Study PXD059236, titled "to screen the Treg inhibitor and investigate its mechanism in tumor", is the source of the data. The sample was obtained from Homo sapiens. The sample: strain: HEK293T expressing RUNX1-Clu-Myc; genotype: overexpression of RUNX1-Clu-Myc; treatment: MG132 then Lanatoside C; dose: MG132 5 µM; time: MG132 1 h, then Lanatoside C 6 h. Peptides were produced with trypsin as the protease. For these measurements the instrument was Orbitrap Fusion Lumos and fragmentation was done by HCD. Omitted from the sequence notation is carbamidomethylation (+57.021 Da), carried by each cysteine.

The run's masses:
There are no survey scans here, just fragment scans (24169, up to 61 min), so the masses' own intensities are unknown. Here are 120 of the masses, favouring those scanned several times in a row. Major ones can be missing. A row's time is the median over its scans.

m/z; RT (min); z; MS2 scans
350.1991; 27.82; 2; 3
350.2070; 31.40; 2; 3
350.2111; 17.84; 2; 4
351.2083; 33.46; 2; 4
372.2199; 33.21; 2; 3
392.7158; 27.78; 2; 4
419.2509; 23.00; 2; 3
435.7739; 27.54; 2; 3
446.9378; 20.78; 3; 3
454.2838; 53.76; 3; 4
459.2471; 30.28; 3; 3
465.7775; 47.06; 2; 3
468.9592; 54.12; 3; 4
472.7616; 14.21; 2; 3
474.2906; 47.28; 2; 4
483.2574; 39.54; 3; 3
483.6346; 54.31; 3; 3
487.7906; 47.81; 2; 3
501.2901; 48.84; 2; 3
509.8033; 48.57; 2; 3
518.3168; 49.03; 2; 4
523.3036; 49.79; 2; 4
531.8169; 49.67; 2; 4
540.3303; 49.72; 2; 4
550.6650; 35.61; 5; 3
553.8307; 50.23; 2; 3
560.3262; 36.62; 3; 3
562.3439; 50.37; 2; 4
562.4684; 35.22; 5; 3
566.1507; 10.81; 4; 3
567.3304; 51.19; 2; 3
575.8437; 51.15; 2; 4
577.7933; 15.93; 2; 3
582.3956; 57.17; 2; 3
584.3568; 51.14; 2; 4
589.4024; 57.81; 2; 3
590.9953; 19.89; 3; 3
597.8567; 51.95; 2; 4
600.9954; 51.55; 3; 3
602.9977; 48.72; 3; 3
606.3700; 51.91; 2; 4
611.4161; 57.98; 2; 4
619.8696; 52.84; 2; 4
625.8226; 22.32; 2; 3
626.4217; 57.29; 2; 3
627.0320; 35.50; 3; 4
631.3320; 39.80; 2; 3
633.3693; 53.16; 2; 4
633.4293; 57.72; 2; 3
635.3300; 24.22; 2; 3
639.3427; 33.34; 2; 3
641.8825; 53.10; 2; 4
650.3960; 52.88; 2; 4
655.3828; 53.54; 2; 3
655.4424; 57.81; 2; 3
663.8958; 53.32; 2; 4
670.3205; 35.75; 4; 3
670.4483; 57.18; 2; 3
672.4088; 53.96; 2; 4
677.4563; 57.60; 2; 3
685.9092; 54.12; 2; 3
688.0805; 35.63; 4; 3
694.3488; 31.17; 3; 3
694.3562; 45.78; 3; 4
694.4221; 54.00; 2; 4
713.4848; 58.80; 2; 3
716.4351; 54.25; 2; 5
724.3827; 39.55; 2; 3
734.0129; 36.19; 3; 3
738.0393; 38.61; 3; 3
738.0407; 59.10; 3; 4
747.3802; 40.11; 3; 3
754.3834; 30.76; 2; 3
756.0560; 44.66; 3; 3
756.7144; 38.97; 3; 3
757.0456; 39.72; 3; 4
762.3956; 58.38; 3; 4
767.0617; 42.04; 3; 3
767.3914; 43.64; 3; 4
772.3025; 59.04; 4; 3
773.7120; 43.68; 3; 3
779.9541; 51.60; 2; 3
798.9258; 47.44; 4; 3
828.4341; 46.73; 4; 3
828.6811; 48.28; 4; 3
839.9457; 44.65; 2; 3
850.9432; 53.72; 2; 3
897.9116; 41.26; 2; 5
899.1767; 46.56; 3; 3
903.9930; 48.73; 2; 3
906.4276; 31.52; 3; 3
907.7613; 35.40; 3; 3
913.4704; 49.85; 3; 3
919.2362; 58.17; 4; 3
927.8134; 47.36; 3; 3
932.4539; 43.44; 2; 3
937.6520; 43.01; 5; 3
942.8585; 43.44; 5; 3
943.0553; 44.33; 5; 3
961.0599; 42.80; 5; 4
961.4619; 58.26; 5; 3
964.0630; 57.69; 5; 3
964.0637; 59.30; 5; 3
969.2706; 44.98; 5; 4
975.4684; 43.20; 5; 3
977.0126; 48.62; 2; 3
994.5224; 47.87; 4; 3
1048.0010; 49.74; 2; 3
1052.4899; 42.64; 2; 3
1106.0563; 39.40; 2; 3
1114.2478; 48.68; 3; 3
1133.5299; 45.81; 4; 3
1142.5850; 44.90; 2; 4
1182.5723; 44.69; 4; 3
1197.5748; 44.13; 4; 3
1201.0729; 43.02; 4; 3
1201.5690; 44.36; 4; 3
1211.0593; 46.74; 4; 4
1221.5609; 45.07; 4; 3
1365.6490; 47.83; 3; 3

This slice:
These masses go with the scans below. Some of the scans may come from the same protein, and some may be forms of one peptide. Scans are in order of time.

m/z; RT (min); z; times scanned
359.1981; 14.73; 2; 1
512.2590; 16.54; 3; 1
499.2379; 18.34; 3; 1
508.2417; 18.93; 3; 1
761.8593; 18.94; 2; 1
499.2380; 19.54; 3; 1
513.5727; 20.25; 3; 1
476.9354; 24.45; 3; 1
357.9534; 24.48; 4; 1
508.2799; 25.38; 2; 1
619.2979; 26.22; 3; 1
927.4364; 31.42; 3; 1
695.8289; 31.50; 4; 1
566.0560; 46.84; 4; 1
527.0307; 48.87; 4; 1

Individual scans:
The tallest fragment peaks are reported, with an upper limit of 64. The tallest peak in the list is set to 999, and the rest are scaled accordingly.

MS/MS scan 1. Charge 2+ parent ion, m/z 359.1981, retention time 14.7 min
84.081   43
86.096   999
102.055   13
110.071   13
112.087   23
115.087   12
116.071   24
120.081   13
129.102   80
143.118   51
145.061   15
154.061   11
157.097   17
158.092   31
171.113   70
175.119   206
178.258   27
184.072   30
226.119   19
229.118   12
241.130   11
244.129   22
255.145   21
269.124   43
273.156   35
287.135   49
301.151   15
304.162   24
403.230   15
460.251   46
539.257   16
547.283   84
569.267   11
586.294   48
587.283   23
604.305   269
Marked peaks:
| m/z | ion |
|---|---|
| 86.096 | immonium L/I |
| 102.055 | immonium E |
| 112.087 | immonium R-NH3 |
| 129.102 | int(GV-CO) |
| 143.118 | a2 |
| 145.061 | int(GS) |
| 157.097 | int(GV) |
| 158.092 | y1-NH3 |
| 171.113 | b2 |
| 175.119 | y1 |
| 226.119 | int(SGV-H2O) |
| 229.118 | int(VE) |
| 244.129 | int(SGV) |
| 287.135 | y2-NH3 |
| 301.151 | int(GSGV) |
| 304.162 | y2 |
| 403.230 | y3 |
| 460.251 | y4 |
| 547.283 | y5 |
| 586.294 | y6-H2O |
| 587.283 | y6-NH3 |
| 604.305 | y6 |
Match: IGSGVER
Assignment confidence: 99%
Competing matches: none in contention
From: Heterogeneous nuclear ribonucleoprotein M (HNRNPM, P52272)

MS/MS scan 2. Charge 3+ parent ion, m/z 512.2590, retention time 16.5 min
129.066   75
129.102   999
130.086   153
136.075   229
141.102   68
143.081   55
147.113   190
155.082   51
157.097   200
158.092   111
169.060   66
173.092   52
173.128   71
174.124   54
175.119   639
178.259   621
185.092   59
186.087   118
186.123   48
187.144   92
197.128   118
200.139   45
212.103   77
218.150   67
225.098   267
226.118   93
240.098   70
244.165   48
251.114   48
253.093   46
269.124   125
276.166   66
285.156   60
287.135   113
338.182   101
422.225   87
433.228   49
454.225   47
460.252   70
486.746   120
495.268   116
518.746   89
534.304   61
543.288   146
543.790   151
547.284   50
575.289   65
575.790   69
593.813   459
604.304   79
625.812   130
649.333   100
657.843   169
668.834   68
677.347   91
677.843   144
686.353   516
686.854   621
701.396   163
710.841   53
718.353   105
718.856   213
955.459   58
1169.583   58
Marked peaks:
| m/z | ion |
|---|---|
| 129.102 | a2 |
| 157.097 | b2 |
| 158.092 | y1-NH3 |
| 175.119 | y1 |
| 285.156 | b3 |
| 287.135 | y2-NH3 |
| 422.225 | y8-CH4SO^2 |
| 454.225 | y8^2 |
| 460.252 | y4 |
| 486.746 | y9-CH4SO^2 |
| 518.746 | y9^2 |
| 543.288 | y10-CH4SO^2 |
| 543.790 | y10-CH4SO^2 iso1 |
| 547.284 | y5 |
| 575.289 | y10^2 |
| 575.790 | y10^2 iso1 |
| 593.813 | y11-CH4SO^2 |
| 604.304 | y6 |
| 625.812 | y11^2 |
| 686.353 | y13-CH4SO^2 |
| 686.854 | y13-CH4SO^2 iso1 |
| 718.353 | y13^2 |
Match: VGQTIERM[Oxidation]GSGVER
Assignment confidence: 99%
Competing matches: none in contention
From: Heterogeneous nuclear ribonucleoprotein M (HNRNPM, P52272)

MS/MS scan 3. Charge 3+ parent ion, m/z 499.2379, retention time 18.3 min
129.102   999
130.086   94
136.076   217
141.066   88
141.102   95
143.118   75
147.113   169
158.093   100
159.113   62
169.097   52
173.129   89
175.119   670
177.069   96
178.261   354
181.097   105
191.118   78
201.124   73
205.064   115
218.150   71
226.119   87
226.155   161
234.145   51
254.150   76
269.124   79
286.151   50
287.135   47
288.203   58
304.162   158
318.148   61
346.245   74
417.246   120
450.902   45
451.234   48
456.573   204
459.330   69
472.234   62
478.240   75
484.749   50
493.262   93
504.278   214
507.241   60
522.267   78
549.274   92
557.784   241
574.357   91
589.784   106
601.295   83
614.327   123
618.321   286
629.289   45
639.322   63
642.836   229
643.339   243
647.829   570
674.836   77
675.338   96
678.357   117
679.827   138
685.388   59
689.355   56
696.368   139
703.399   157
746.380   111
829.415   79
Marked peaks:
| m/z | ion |
|---|---|
| 141.066 | b2-CH4SO |
| 158.093 | y1-NH3 |
| 175.119 | y1 |
| 177.069 | a2 |
| 205.064 | b2 |
| 254.150 | b3-CH4SO |
| 286.151 | y2-H2O |
| 287.135 | y2-NH3 |
| 304.162 | y2 |
| 318.148 | b3 |
| 417.246 | y3 |
| 504.278 | y4 |
| 557.784 | y10-CH4SO^2 |
| 589.784 | y10^2 |
| 601.295 | y5-NH3 |
| 618.321 | y5 |
| 642.836 | y12-CH4SO^2 |
| 643.339 | y12-CH4SO^2 iso1 |
| 674.836 | y12^2 |
| 675.338 | y12^2 iso1 |
| 689.355 | y6 |
| 746.380 | y7 |
| 829.415 | y8-CH4SO |
Match: M[Oxidation]GLERM[Oxidation]GANSLER
Assignment confidence: 99%
Competing matches: none in contention
From: Heterogeneous nuclear ribonucleoprotein M (HNRNPM, P52272)

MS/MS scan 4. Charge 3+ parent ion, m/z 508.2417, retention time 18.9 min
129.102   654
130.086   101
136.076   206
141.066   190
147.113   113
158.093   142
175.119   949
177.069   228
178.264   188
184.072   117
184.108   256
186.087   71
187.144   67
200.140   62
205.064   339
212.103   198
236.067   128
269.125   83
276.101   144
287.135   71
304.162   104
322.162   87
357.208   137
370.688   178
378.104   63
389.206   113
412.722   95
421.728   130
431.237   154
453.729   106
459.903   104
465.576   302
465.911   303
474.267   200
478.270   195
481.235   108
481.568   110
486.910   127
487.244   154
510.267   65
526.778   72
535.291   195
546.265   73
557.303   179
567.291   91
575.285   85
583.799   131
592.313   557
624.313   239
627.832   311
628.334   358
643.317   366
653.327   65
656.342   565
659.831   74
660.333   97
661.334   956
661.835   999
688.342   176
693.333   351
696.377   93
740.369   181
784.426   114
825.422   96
Marked peaks:
| m/z | ion |
|---|---|
| 141.066 | b2-CH4SO |
| 158.093 | y1-NH3 |
| 175.119 | y1 |
| 177.069 | a2 |
| 205.064 | b2 |
| 212.103 | b3-CH4SO |
| 276.101 | b3 |
| 287.135 | y2-NH3 |
| 304.162 | y2 |
| 357.208 | y6-CH4SO^2 |
| 389.206 | y6^2 |
| 421.728 | y7-CH4SO^2 |
| 453.729 | y7^2 |
| 474.267 | y4 |
| 478.270 | y8-CH4SO^2 |
| 486.910 | parent-CH4SO^3 |
| 487.244 | parent-CH4SO^3 iso1 |
| 510.267 | y8^2 |
| 535.291 | y9-CH4SO^2 |
| 557.303 | y5-CH4SO |
| 567.291 | y9^2 |
| 592.313 | y10-CH4SO^2 |
| 624.313 | y10^2 |
| 627.832 | y11-CH4SO^2 |
| 628.334 | y11-CH4SO^2 iso1 |
| 656.342 | y12-CH4SO^2 |
| 659.831 | y11^2 |
| 660.333 | y11^2 iso1 |
| 688.342 | y12^2 |
Match: M[Oxidation]GANNLERM[Oxidation]GLER
Assignment confidence: 99%
Competing matches: none in contention
From: Heterogeneous nuclear ribonucleoprotein M (HNRNPM, P52272)

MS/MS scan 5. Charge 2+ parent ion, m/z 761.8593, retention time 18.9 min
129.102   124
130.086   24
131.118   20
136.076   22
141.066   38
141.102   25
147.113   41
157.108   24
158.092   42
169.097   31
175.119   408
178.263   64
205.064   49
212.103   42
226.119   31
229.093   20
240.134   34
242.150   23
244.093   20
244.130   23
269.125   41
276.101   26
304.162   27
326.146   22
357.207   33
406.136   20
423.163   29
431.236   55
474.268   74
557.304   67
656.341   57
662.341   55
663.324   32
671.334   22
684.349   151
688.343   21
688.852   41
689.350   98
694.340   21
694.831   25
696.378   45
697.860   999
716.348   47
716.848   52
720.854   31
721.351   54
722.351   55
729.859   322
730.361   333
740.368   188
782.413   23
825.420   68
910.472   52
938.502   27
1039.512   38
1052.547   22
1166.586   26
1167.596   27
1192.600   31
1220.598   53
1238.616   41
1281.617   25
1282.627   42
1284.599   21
The same neutral mass as scan 4, at another charge and at about the same time. The peaks in common include that scan's b2, b3, y1, y2, y4 and y12^2.
Marked peaks:
| m/z | ion |
|---|---|
| 141.066 | b2-CH4SO |
| 157.108 | y1-H2O |
| 158.092 | y1-NH3 |
| 175.119 | y1 |
| 205.064 | b2 |
| 212.103 | b3-CH4SO |
| 276.101 | b3 |
| 304.162 | y2 |
| 326.146 | b4-CH4SO |
| 474.268 | y4 |
| 557.304 | y5-CH4SO |
| 656.341 | y12-CH4SO^2 |
| 688.343 | y12^2 |
| 729.859 | parent-CH4SO^2 |
| 730.361 | parent-CH4SO^2 iso1 |
| 1284.599 | b12-CH4SO |
Match: M[Oxidation]GANNLERM[Oxidation]GLER
Assignment confidence: 90%
Competing matches: none in contention
From: Heterogeneous nuclear ribonucleoprotein M (HNRNPM, P52272)

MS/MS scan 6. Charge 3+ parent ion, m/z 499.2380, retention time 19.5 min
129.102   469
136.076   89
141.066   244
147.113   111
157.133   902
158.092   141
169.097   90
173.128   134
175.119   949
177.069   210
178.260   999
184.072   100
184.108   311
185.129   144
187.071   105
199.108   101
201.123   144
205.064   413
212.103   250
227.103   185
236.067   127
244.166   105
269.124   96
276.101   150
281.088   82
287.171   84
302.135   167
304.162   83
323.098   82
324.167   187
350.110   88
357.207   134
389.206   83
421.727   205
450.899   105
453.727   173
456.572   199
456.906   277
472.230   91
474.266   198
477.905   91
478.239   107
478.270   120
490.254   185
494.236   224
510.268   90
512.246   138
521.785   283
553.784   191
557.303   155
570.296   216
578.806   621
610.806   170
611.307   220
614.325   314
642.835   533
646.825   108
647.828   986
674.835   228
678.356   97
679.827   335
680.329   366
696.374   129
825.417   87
Marked peaks:
| m/z | ion |
|---|---|
| 141.066 | b2-CH4SO |
| 158.092 | y1-NH3 |
| 175.119 | y1 |
| 177.069 | a2 |
| 205.064 | b2 |
| 212.103 | b3-CH4SO |
| 276.101 | b3 |
| 304.162 | y2 |
| 357.207 | y6-CH4SO^2 |
| 389.206 | y6^2 |
| 421.727 | y7-CH4SO^2 |
| 453.727 | y7^2 |
| 474.266 | y4 |
| 477.905 | parent-CH4SO^3 |
| 478.239 | parent-CH4SO^3 iso1 |
| 478.270 | y8-CH4SO^2 |
| 510.268 | y8^2 |
| 521.785 | y9-CH4SO^2 |
| 553.784 | y9^2 |
| 557.303 | y5-CH4SO |
| 578.806 | y10-CH4SO^2 |
| 610.806 | y10^2 |
| 611.307 | y10^2 iso1 |
| 642.835 | y12-CH4SO^2 |
| 674.835 | y12^2 |
Match: M[Oxidation]GANSLERM[Oxidation]GLER
Assignment confidence: 99%
Competing matches: none in contention
From: Heterogeneous nuclear ribonucleoprotein M (HNRNPM, P52272)

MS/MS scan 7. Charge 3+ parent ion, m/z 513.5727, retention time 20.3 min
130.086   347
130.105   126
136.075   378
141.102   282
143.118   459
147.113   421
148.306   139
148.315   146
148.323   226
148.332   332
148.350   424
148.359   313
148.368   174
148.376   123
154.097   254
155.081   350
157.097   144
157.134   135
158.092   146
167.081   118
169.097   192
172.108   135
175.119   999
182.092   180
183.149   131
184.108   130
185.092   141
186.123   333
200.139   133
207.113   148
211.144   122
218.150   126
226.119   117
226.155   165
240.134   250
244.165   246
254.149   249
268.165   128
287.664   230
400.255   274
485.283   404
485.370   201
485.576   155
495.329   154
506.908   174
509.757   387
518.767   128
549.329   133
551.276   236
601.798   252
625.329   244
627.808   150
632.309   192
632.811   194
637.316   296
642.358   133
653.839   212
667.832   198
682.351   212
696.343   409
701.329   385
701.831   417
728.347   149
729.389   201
Marked peaks:
| m/z | ion |
|---|---|
| 158.092 | y1-NH3 |
| 175.119 | y1 |
| 509.757 | y8-NH3^2 |
| 632.309 | y10^2 |
| 632.811 | y10^2 iso1 |
| 667.832 | y11^2 |
| 696.343 | y12^2 |
Match: M[Oxidation]GANNLERM[Dioxidation]GLER
Assignment confidence: 35%
Competing matches: none in contention
From: Heterogeneous nuclear ribonucleoprotein M (HNRNPM, P52272), if the peptide is right

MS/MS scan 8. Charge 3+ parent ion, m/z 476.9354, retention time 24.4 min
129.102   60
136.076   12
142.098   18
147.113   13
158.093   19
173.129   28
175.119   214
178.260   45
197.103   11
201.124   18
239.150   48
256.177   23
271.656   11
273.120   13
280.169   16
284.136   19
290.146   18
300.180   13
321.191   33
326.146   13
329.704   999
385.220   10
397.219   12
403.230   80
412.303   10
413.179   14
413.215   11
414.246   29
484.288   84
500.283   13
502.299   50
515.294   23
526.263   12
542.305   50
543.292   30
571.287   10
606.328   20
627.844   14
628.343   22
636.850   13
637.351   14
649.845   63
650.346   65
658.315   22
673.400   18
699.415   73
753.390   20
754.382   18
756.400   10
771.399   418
Marked peaks:
| m/z | ion |
|---|---|
| 158.093 | y1-NH3 |
| 173.129 | a2 |
| 175.119 | y1 |
| 201.124 | b2 |
| 256.177 | int(VR) |
| 271.656 | y4-NH3^2 |
| 273.120 | y2-NH3 |
| 280.169 | y4^2 |
| 290.146 | y2 |
| 321.191 | y5-NH3^2 |
| 329.704 | y5^2 |
| 385.220 | y3-H2O |
| 397.219 | b4-NH3 |
| 403.230 | y3 |
| 414.246 | b4 |
| 484.288 | int(IDVR) |
| 515.294 | a5 |
| 526.263 | b5-NH3 |
| 542.305 | y4-NH3 |
| 543.292 | b5 |
| 606.328 | y10-NH3^2 |
| 627.844 | b11^2 |
| 628.343 | b11^2 iso1 |
| 649.845 | y11-NH3^2 |
| 650.346 | y11-NH3^2 iso1 |
| 753.390 | b7-H2O |
| 756.400 | y6-NH3 |
| 771.399 | b7 |
Match: LSGREIDVRIDR
Assignment confidence: 95%
Competing matches: none in contention
From: Heterogeneous nuclear ribonucleoprotein M (HNRNPM, P52272) (or a close relative)

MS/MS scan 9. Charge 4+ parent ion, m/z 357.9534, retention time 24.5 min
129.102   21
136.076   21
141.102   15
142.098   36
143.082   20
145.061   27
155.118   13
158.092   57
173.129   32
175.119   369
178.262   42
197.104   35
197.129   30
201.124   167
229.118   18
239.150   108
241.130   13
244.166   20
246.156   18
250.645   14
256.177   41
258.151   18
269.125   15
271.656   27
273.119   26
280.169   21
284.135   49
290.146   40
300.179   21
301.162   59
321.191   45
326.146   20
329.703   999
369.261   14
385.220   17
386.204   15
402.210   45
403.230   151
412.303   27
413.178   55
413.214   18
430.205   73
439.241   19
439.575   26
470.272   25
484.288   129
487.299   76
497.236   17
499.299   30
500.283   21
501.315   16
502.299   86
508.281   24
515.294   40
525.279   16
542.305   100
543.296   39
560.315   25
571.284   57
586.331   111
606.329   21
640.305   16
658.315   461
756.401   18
The same neutral mass as scan 8, at another charge and at about the same time. The peaks in common include that scan's b2, y1, y2, y3, y4^2 and y5^2.
Marked peaks:
| m/z | ion |
|---|---|
| 145.061 | int(SG) |
| 158.092 | y1-NH3 |
| 173.129 | a2 |
| 175.119 | y1 |
| 201.124 | b2 |
| 229.118 | int(ID) |
| 256.177 | int(VR) |
| 271.656 | y4-NH3^2 |
| 273.119 | y2-NH3 |
| 280.169 | y4^2 |
| 290.146 | y2 |
| 301.162 | int(SGR) |
| 321.191 | y5-NH3^2 |
| 329.703 | y5^2 |
| 369.261 | int(VRI) |
| 385.220 | y3-H2O |
| 386.204 | b7^2 |
| 403.230 | y3 |
| 430.205 | int(SGRE) |
| 439.241 | y11^3 |
| 439.575 | y11^3 iso1 |
| 484.288 | int(IDVR) |
| 508.281 | y8^2 |
| 525.279 | b5-H2O |
| 542.305 | y4-NH3 |
| 586.331 | y9^2 |
| 606.329 | y10-NH3^2 |
| 756.401 | y6-NH3 |
Match: LSGREIDVRIDR
Assignment confidence: 95%
Competing matches: none in contention
From: Heterogeneous nuclear ribonucleoprotein M (HNRNPM, P52272) (or a close relative)

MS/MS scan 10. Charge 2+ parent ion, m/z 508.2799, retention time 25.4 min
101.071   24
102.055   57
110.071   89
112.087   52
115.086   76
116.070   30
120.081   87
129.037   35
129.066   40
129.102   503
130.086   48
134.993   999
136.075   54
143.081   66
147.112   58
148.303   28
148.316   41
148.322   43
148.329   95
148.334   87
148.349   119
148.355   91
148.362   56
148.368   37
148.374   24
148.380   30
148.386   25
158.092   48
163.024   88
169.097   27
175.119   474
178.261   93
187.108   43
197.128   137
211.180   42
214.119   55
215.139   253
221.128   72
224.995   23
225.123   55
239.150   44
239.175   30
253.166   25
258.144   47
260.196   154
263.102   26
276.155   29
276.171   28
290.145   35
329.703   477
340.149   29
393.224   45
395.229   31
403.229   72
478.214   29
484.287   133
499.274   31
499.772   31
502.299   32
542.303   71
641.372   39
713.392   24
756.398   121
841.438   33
Against scan 8, this peptide measures about 413.24 Da lighter. Recurring here: scan 8's y1, y2, y3 and y5^2.
Marked peaks:
| m/z | ion |
|---|---|
| 102.055 | a1 |
| 112.087 | immonium R-NH3 |
| 158.092 | y1-NH3 |
| 175.119 | y1 |
| 215.139 | a2 |
| 225.123 | b2-H2O |
| 290.145 | y2 |
| 329.703 | y5^2 |
| 340.149 | b3-H2O |
| 403.229 | y3 |
| 484.287 | int(IDVR) |
| 499.274 | parent-H2O^2 |
| 499.772 | parent-H2O^2 iso1 |
| 542.303 | y4-NH3 |
| 641.372 | y5-NH3 |
| 756.398 | y6-NH3 |
| 841.438 | b7 |
Match: EIDVRIDR
Assignment confidence: 90%
Competing matches: none in contention
From: Heterogeneous nuclear ribonucleoprotein M (HNRNPM, P52272) (or a close relative)

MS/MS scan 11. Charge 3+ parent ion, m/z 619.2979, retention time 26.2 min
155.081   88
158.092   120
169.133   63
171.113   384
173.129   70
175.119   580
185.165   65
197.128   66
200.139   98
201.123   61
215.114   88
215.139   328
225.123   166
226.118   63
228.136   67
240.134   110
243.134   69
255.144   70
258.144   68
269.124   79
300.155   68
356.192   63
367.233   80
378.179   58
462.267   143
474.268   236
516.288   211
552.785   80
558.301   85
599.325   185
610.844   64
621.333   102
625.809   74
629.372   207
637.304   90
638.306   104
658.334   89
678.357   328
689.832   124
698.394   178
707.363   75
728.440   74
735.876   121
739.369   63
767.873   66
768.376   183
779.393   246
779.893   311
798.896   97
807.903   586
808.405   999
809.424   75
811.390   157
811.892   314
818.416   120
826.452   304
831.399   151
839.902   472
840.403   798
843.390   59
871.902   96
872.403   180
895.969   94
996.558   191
Marked peaks:
| m/z | ion |
|---|---|
| 158.092 | y1-NH3 |
| 171.113 | b2 |
| 175.119 | y1 |
| 240.134 | b3-H2O |
| 258.144 | b3 |
| 474.268 | y4 |
| 621.333 | y5 |
| 678.357 | y6 |
| 811.390 | y16-CH4SO^2 |
| 818.416 | y8-CH4SO |
| 839.902 | y17-CH4SO^2 |
| 840.403 | y17-CH4SO^2 iso1 |
| 843.390 | y16^2 |
| 871.902 | y17^2 |
| 872.403 | y17^2 iso1 |
Match: IGSGVERM[Oxidation]GAGM[Oxidation]GFGLER
Assignment confidence: 90%
Competing matches: none in contention
From: Heterogeneous nuclear ribonucleoprotein M (HNRNPM, P52272)

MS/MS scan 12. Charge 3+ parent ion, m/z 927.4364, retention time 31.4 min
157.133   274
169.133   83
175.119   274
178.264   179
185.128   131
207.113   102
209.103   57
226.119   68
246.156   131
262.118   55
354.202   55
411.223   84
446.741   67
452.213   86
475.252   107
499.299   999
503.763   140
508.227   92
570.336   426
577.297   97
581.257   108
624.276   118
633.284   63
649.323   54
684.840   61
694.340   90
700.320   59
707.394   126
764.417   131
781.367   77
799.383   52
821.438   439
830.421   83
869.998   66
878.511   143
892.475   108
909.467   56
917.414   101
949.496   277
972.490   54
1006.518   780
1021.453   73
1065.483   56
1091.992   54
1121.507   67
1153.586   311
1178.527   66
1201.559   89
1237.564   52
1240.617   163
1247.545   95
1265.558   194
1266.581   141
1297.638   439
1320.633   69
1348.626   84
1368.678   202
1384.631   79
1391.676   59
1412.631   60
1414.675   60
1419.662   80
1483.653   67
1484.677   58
Marked peaks:
| m/z | ion |
|---|---|
| 157.133 | a2 |
| 175.119 | y1 |
| 185.128 | b2 |
| 209.103 | int(HA) |
| 226.119 | int(APG) |
| 246.156 | y2 |
| 262.118 | int(NF) |
| 354.202 | y7^2 |
| 411.223 | y9^2 |
| 446.741 | y10^2 |
| 475.252 | y11^2 |
| 499.299 | y5 |
| 503.763 | y12^2 |
| 570.336 | y6 |
| 577.297 | y13^2 |
| 581.257 | b11-NH3^2 |
| 624.276 | b12-H2O^2 |
| 633.284 | b12^2 |
| 649.323 | y15^2 |
| 684.840 | y16^2 |
| 707.394 | y7 |
| 764.417 | y8 |
| 821.438 | y9 |
| 892.475 | y10 |
| 917.414 | b8 |
| 949.496 | y11 |
| 1006.518 | y12 |
| 1121.507 | b10 |
| 1153.586 | y13 |
| 1178.527 | b11 |
| 1201.559 | b12-CH4SO |
| 1237.564 | a12 |
| 1240.617 | y14 |
| 1247.545 | b12-H2O |
| 1265.558 | b12 |
| 1297.638 | y15 |
| 1348.626 | b13-CH4SO |
| 1368.678 | y16 |
| 1384.631 | a13 |
| 1412.631 | b13 |
| 1419.662 | b14-CH4SO |
| 1483.653 | b14 |
Match: AIEM[Oxidation]ERGNFGGSFAGSFGGAGGHAPGVAR
Assignment confidence: 99%
Competing matches: none in contention
From: Heterogeneous nuclear ribonucleoprotein M (HNRNPM, P52272)

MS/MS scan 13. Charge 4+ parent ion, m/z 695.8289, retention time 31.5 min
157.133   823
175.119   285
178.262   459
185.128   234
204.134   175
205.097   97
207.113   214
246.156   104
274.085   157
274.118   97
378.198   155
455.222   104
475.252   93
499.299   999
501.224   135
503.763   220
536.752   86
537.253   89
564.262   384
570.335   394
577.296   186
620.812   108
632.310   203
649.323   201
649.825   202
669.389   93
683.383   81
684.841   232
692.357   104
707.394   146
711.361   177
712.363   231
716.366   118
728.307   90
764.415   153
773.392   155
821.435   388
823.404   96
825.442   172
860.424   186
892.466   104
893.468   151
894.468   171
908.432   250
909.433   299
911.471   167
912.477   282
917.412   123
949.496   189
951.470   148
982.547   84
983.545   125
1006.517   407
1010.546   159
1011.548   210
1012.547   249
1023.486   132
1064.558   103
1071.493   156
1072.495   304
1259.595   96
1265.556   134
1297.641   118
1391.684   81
The same neutral mass as scan 12, at another charge and at about the same time. Recurring here: scan 12's y11, y11^2, y12, y12^2, y13^2, y15, y15^2 and y16^2.
Marked peaks:
| m/z | ion |
|---|---|
| 157.133 | a2 |
| 175.119 | y1 |
| 185.128 | b2 |
| 205.097 | int(FG) |
| 246.156 | y2 |
| 475.252 | y11^2 |
| 499.299 | y5 |
| 503.763 | y12^2 |
| 570.335 | y6 |
| 577.296 | y13^2 |
| 620.812 | y14^2 |
| 649.323 | y15^2 |
| 649.825 | y15^2 iso1 |
| 684.841 | y16^2 |
| 707.394 | y7 |
| 764.415 | y8 |
| 821.435 | y9 |
| 892.466 | y10 |
| 917.412 | b8 |
| 949.496 | y11 |
| 1006.517 | y12 |
| 1265.556 | b12 |
| 1297.641 | y15 |
Match: AIEM[Oxidation]ERGNFGGSFAGSFGGAGGHAPGVAR
Assignment confidence: 99%
Competing matches: none in contention
From: Heterogeneous nuclear ribonucleoprotein M (HNRNPM, P52272)
Probably co-isolated: FRYLNEQLYSGPSSAAQR (3+), giving y7 716.366, y8 773.392, b6 823.404, y9 860.424, b7 951.470, y10 1023.486, b8 1064.558

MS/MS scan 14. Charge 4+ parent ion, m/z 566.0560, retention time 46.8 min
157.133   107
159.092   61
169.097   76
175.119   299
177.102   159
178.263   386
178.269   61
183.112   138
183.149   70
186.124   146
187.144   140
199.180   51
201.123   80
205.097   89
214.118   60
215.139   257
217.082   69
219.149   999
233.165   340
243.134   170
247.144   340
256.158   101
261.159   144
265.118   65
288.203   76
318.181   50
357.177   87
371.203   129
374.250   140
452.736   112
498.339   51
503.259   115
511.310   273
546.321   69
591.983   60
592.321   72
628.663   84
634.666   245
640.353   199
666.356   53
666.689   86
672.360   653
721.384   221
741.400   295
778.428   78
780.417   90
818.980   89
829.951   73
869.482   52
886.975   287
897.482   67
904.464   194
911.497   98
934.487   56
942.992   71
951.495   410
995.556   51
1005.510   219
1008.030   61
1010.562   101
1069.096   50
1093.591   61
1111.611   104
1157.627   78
Marked peaks:
| m/z | ion |
|---|---|
| 175.119 | y1 |
| 183.112 | int(VT-H2O) |
| 186.124 | int(NV-CO) |
| 201.123 | int(VT) |
| 214.118 | int(NV) |
| 215.139 | int(LE-CO) |
| 219.149 | a2 |
| 233.165 | int(FL-CO) |
| 243.134 | int(LE) |
| 247.144 | b2 |
| 256.158 | y4^2 |
| 261.159 | int(FL) |
| 265.118 | int(TY) |
| 357.177 | int(LEN) |
| 371.203 | y6^2 |
| 374.250 | y3 |
| 452.736 | y7^2 |
| 503.259 | y8^2 |
| 511.310 | y4 |
| 634.666 | y16^3 |
| 640.353 | y5 |
| 672.360 | y17^3 |
| 721.384 | y18^3 |
| 741.400 | y6 |
| 780.417 | y13^2 |
| 829.951 | y14^2 |
| 886.975 | y15^2 |
| 904.464 | y7 |
| 951.495 | y16^2 |
| 1005.510 | y8 |
| 1008.030 | y17^2 |
| 1157.627 | b10 |
Match: VFLENVIRDAVTYTEHAKR
Assignment confidence: 99%
Competing matches: none in contention
From: Histone H4 (H4C1, P62805)

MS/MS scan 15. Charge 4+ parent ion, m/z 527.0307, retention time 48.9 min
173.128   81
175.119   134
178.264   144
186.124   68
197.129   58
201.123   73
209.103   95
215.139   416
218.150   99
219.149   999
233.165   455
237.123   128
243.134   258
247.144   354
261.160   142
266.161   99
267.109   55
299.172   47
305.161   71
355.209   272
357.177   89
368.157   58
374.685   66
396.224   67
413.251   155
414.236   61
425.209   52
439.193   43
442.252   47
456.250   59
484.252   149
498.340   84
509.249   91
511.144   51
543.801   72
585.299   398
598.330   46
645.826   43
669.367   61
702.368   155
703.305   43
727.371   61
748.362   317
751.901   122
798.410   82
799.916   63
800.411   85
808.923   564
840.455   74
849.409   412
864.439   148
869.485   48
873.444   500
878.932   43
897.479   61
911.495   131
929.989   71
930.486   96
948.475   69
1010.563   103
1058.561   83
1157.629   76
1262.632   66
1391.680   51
Compared with scan 14, this peptide measures about 156.10 Da lighter. Recurring here: scan 14's b2 and b10. Moved by the same mass: that scan's y3 to 218.150 (y2 here), y4 to 355.209 (y3 here), y5 to 484.252 (y4 here), y6 to 585.299 (y5 here), y7 to 748.362 (y6 here).
Marked peaks:
| m/z | ion |
|---|---|
| 201.123 | y2-NH3 |
| 209.103 | int(HA) |
| 215.139 | int(LE-CO) |
| 218.150 | y2 |
| 219.149 | a2 |
| 233.165 | int(FL-CO) |
| 243.134 | int(LE) |
| 247.144 | b2 |
| 261.160 | int(FL) |
| 267.109 | int(EH) |
| 355.209 | y3 |
| 357.177 | int(LEN) |
| 368.157 | int(TEH) |
| 374.685 | y6^2 |
| 425.209 | y7^2 |
| 439.193 | int(TEHA) |
| 484.252 | y4 |
| 543.801 | b9^2 |
| 585.299 | y5 |
| 645.826 | y11^2 |
| 702.368 | y12^2 |
| 748.362 | y6 |
| 751.901 | y13^2 |
| 799.916 | y14-H2O^2 |
| 800.411 | y14-NH3^2 |
| 808.923 | y14^2 |
| 849.409 | y7 |
| 864.439 | y15-H2O^2 |
| 873.444 | y15^2 |
| 929.989 | y16^2 |
| 930.486 | y16^2 iso1 |
| 948.475 | y8 |
| 1157.629 | b10 |
Match: VFLENVIRDAVTYTEHAK
Assignment confidence: 99%
Competing matches: none in contention
From: Histone H4 (H4C1, P62805)

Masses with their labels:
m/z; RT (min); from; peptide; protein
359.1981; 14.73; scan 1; IGSGVER; HNRNPM
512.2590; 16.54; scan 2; VGQTIERM[Oxidation]GSGVER; HNRNPM
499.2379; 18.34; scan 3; M[Oxidation]GLERM[Oxidation]GANSLER; HNRNPM
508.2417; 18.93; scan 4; M[Oxidation]GANNLERM[Oxidation]GLER; HNRNPM
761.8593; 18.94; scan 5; M[Oxidation]GANNLERM[Oxidation]GLER; HNRNPM
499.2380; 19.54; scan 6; M[Oxidation]GANSLERM[Oxidation]GLER; HNRNPM
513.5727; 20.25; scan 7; M[Oxidation]GANNLERM[Dioxidation]GLER (only a guess); HNRNPM, if the peptide is right
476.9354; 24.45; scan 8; LSGREIDVRIDR; HNRNPM (or a close relative)
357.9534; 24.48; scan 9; LSGREIDVRIDR; HNRNPM (or a close relative)
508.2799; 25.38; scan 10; EIDVRIDR; HNRNPM (or a close relative)
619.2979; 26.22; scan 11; IGSGVERM[Oxidation]GAGM[Oxidation]GFGLER; HNRNPM
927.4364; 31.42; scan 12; AIEM[Oxidation]ERGNFGGSFAGSFGGAGGHAPGVAR; HNRNPM
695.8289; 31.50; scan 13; AIEM[Oxidation]ERGNFGGSFAGSFGGAGGHAPGVAR; HNRNPM
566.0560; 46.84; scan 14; VFLENVIRDAVTYTEHAKR; H4C1
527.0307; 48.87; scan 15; VFLENVIRDAVTYTEHAK; H4C1

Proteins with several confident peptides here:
- Scans 1, 2, 3, 4, 5, 6, 8, 9, 10, 11, 12 and 13: 9 peptides of Heterogeneous nuclear ribonucleoprotein M (HNRNPM, P52272). These scans cover residues 479-496, 504-517, 558-583, 622-650 and 717-728 of its 730 residues. 2 of the peptides could also come from a close relative. Scan 7 may belong here too.
- Scans 14 and 15: 2 peptides of Histone H4 (H4C1, P62805). These scans cover residues 61-79 of its 103 residues.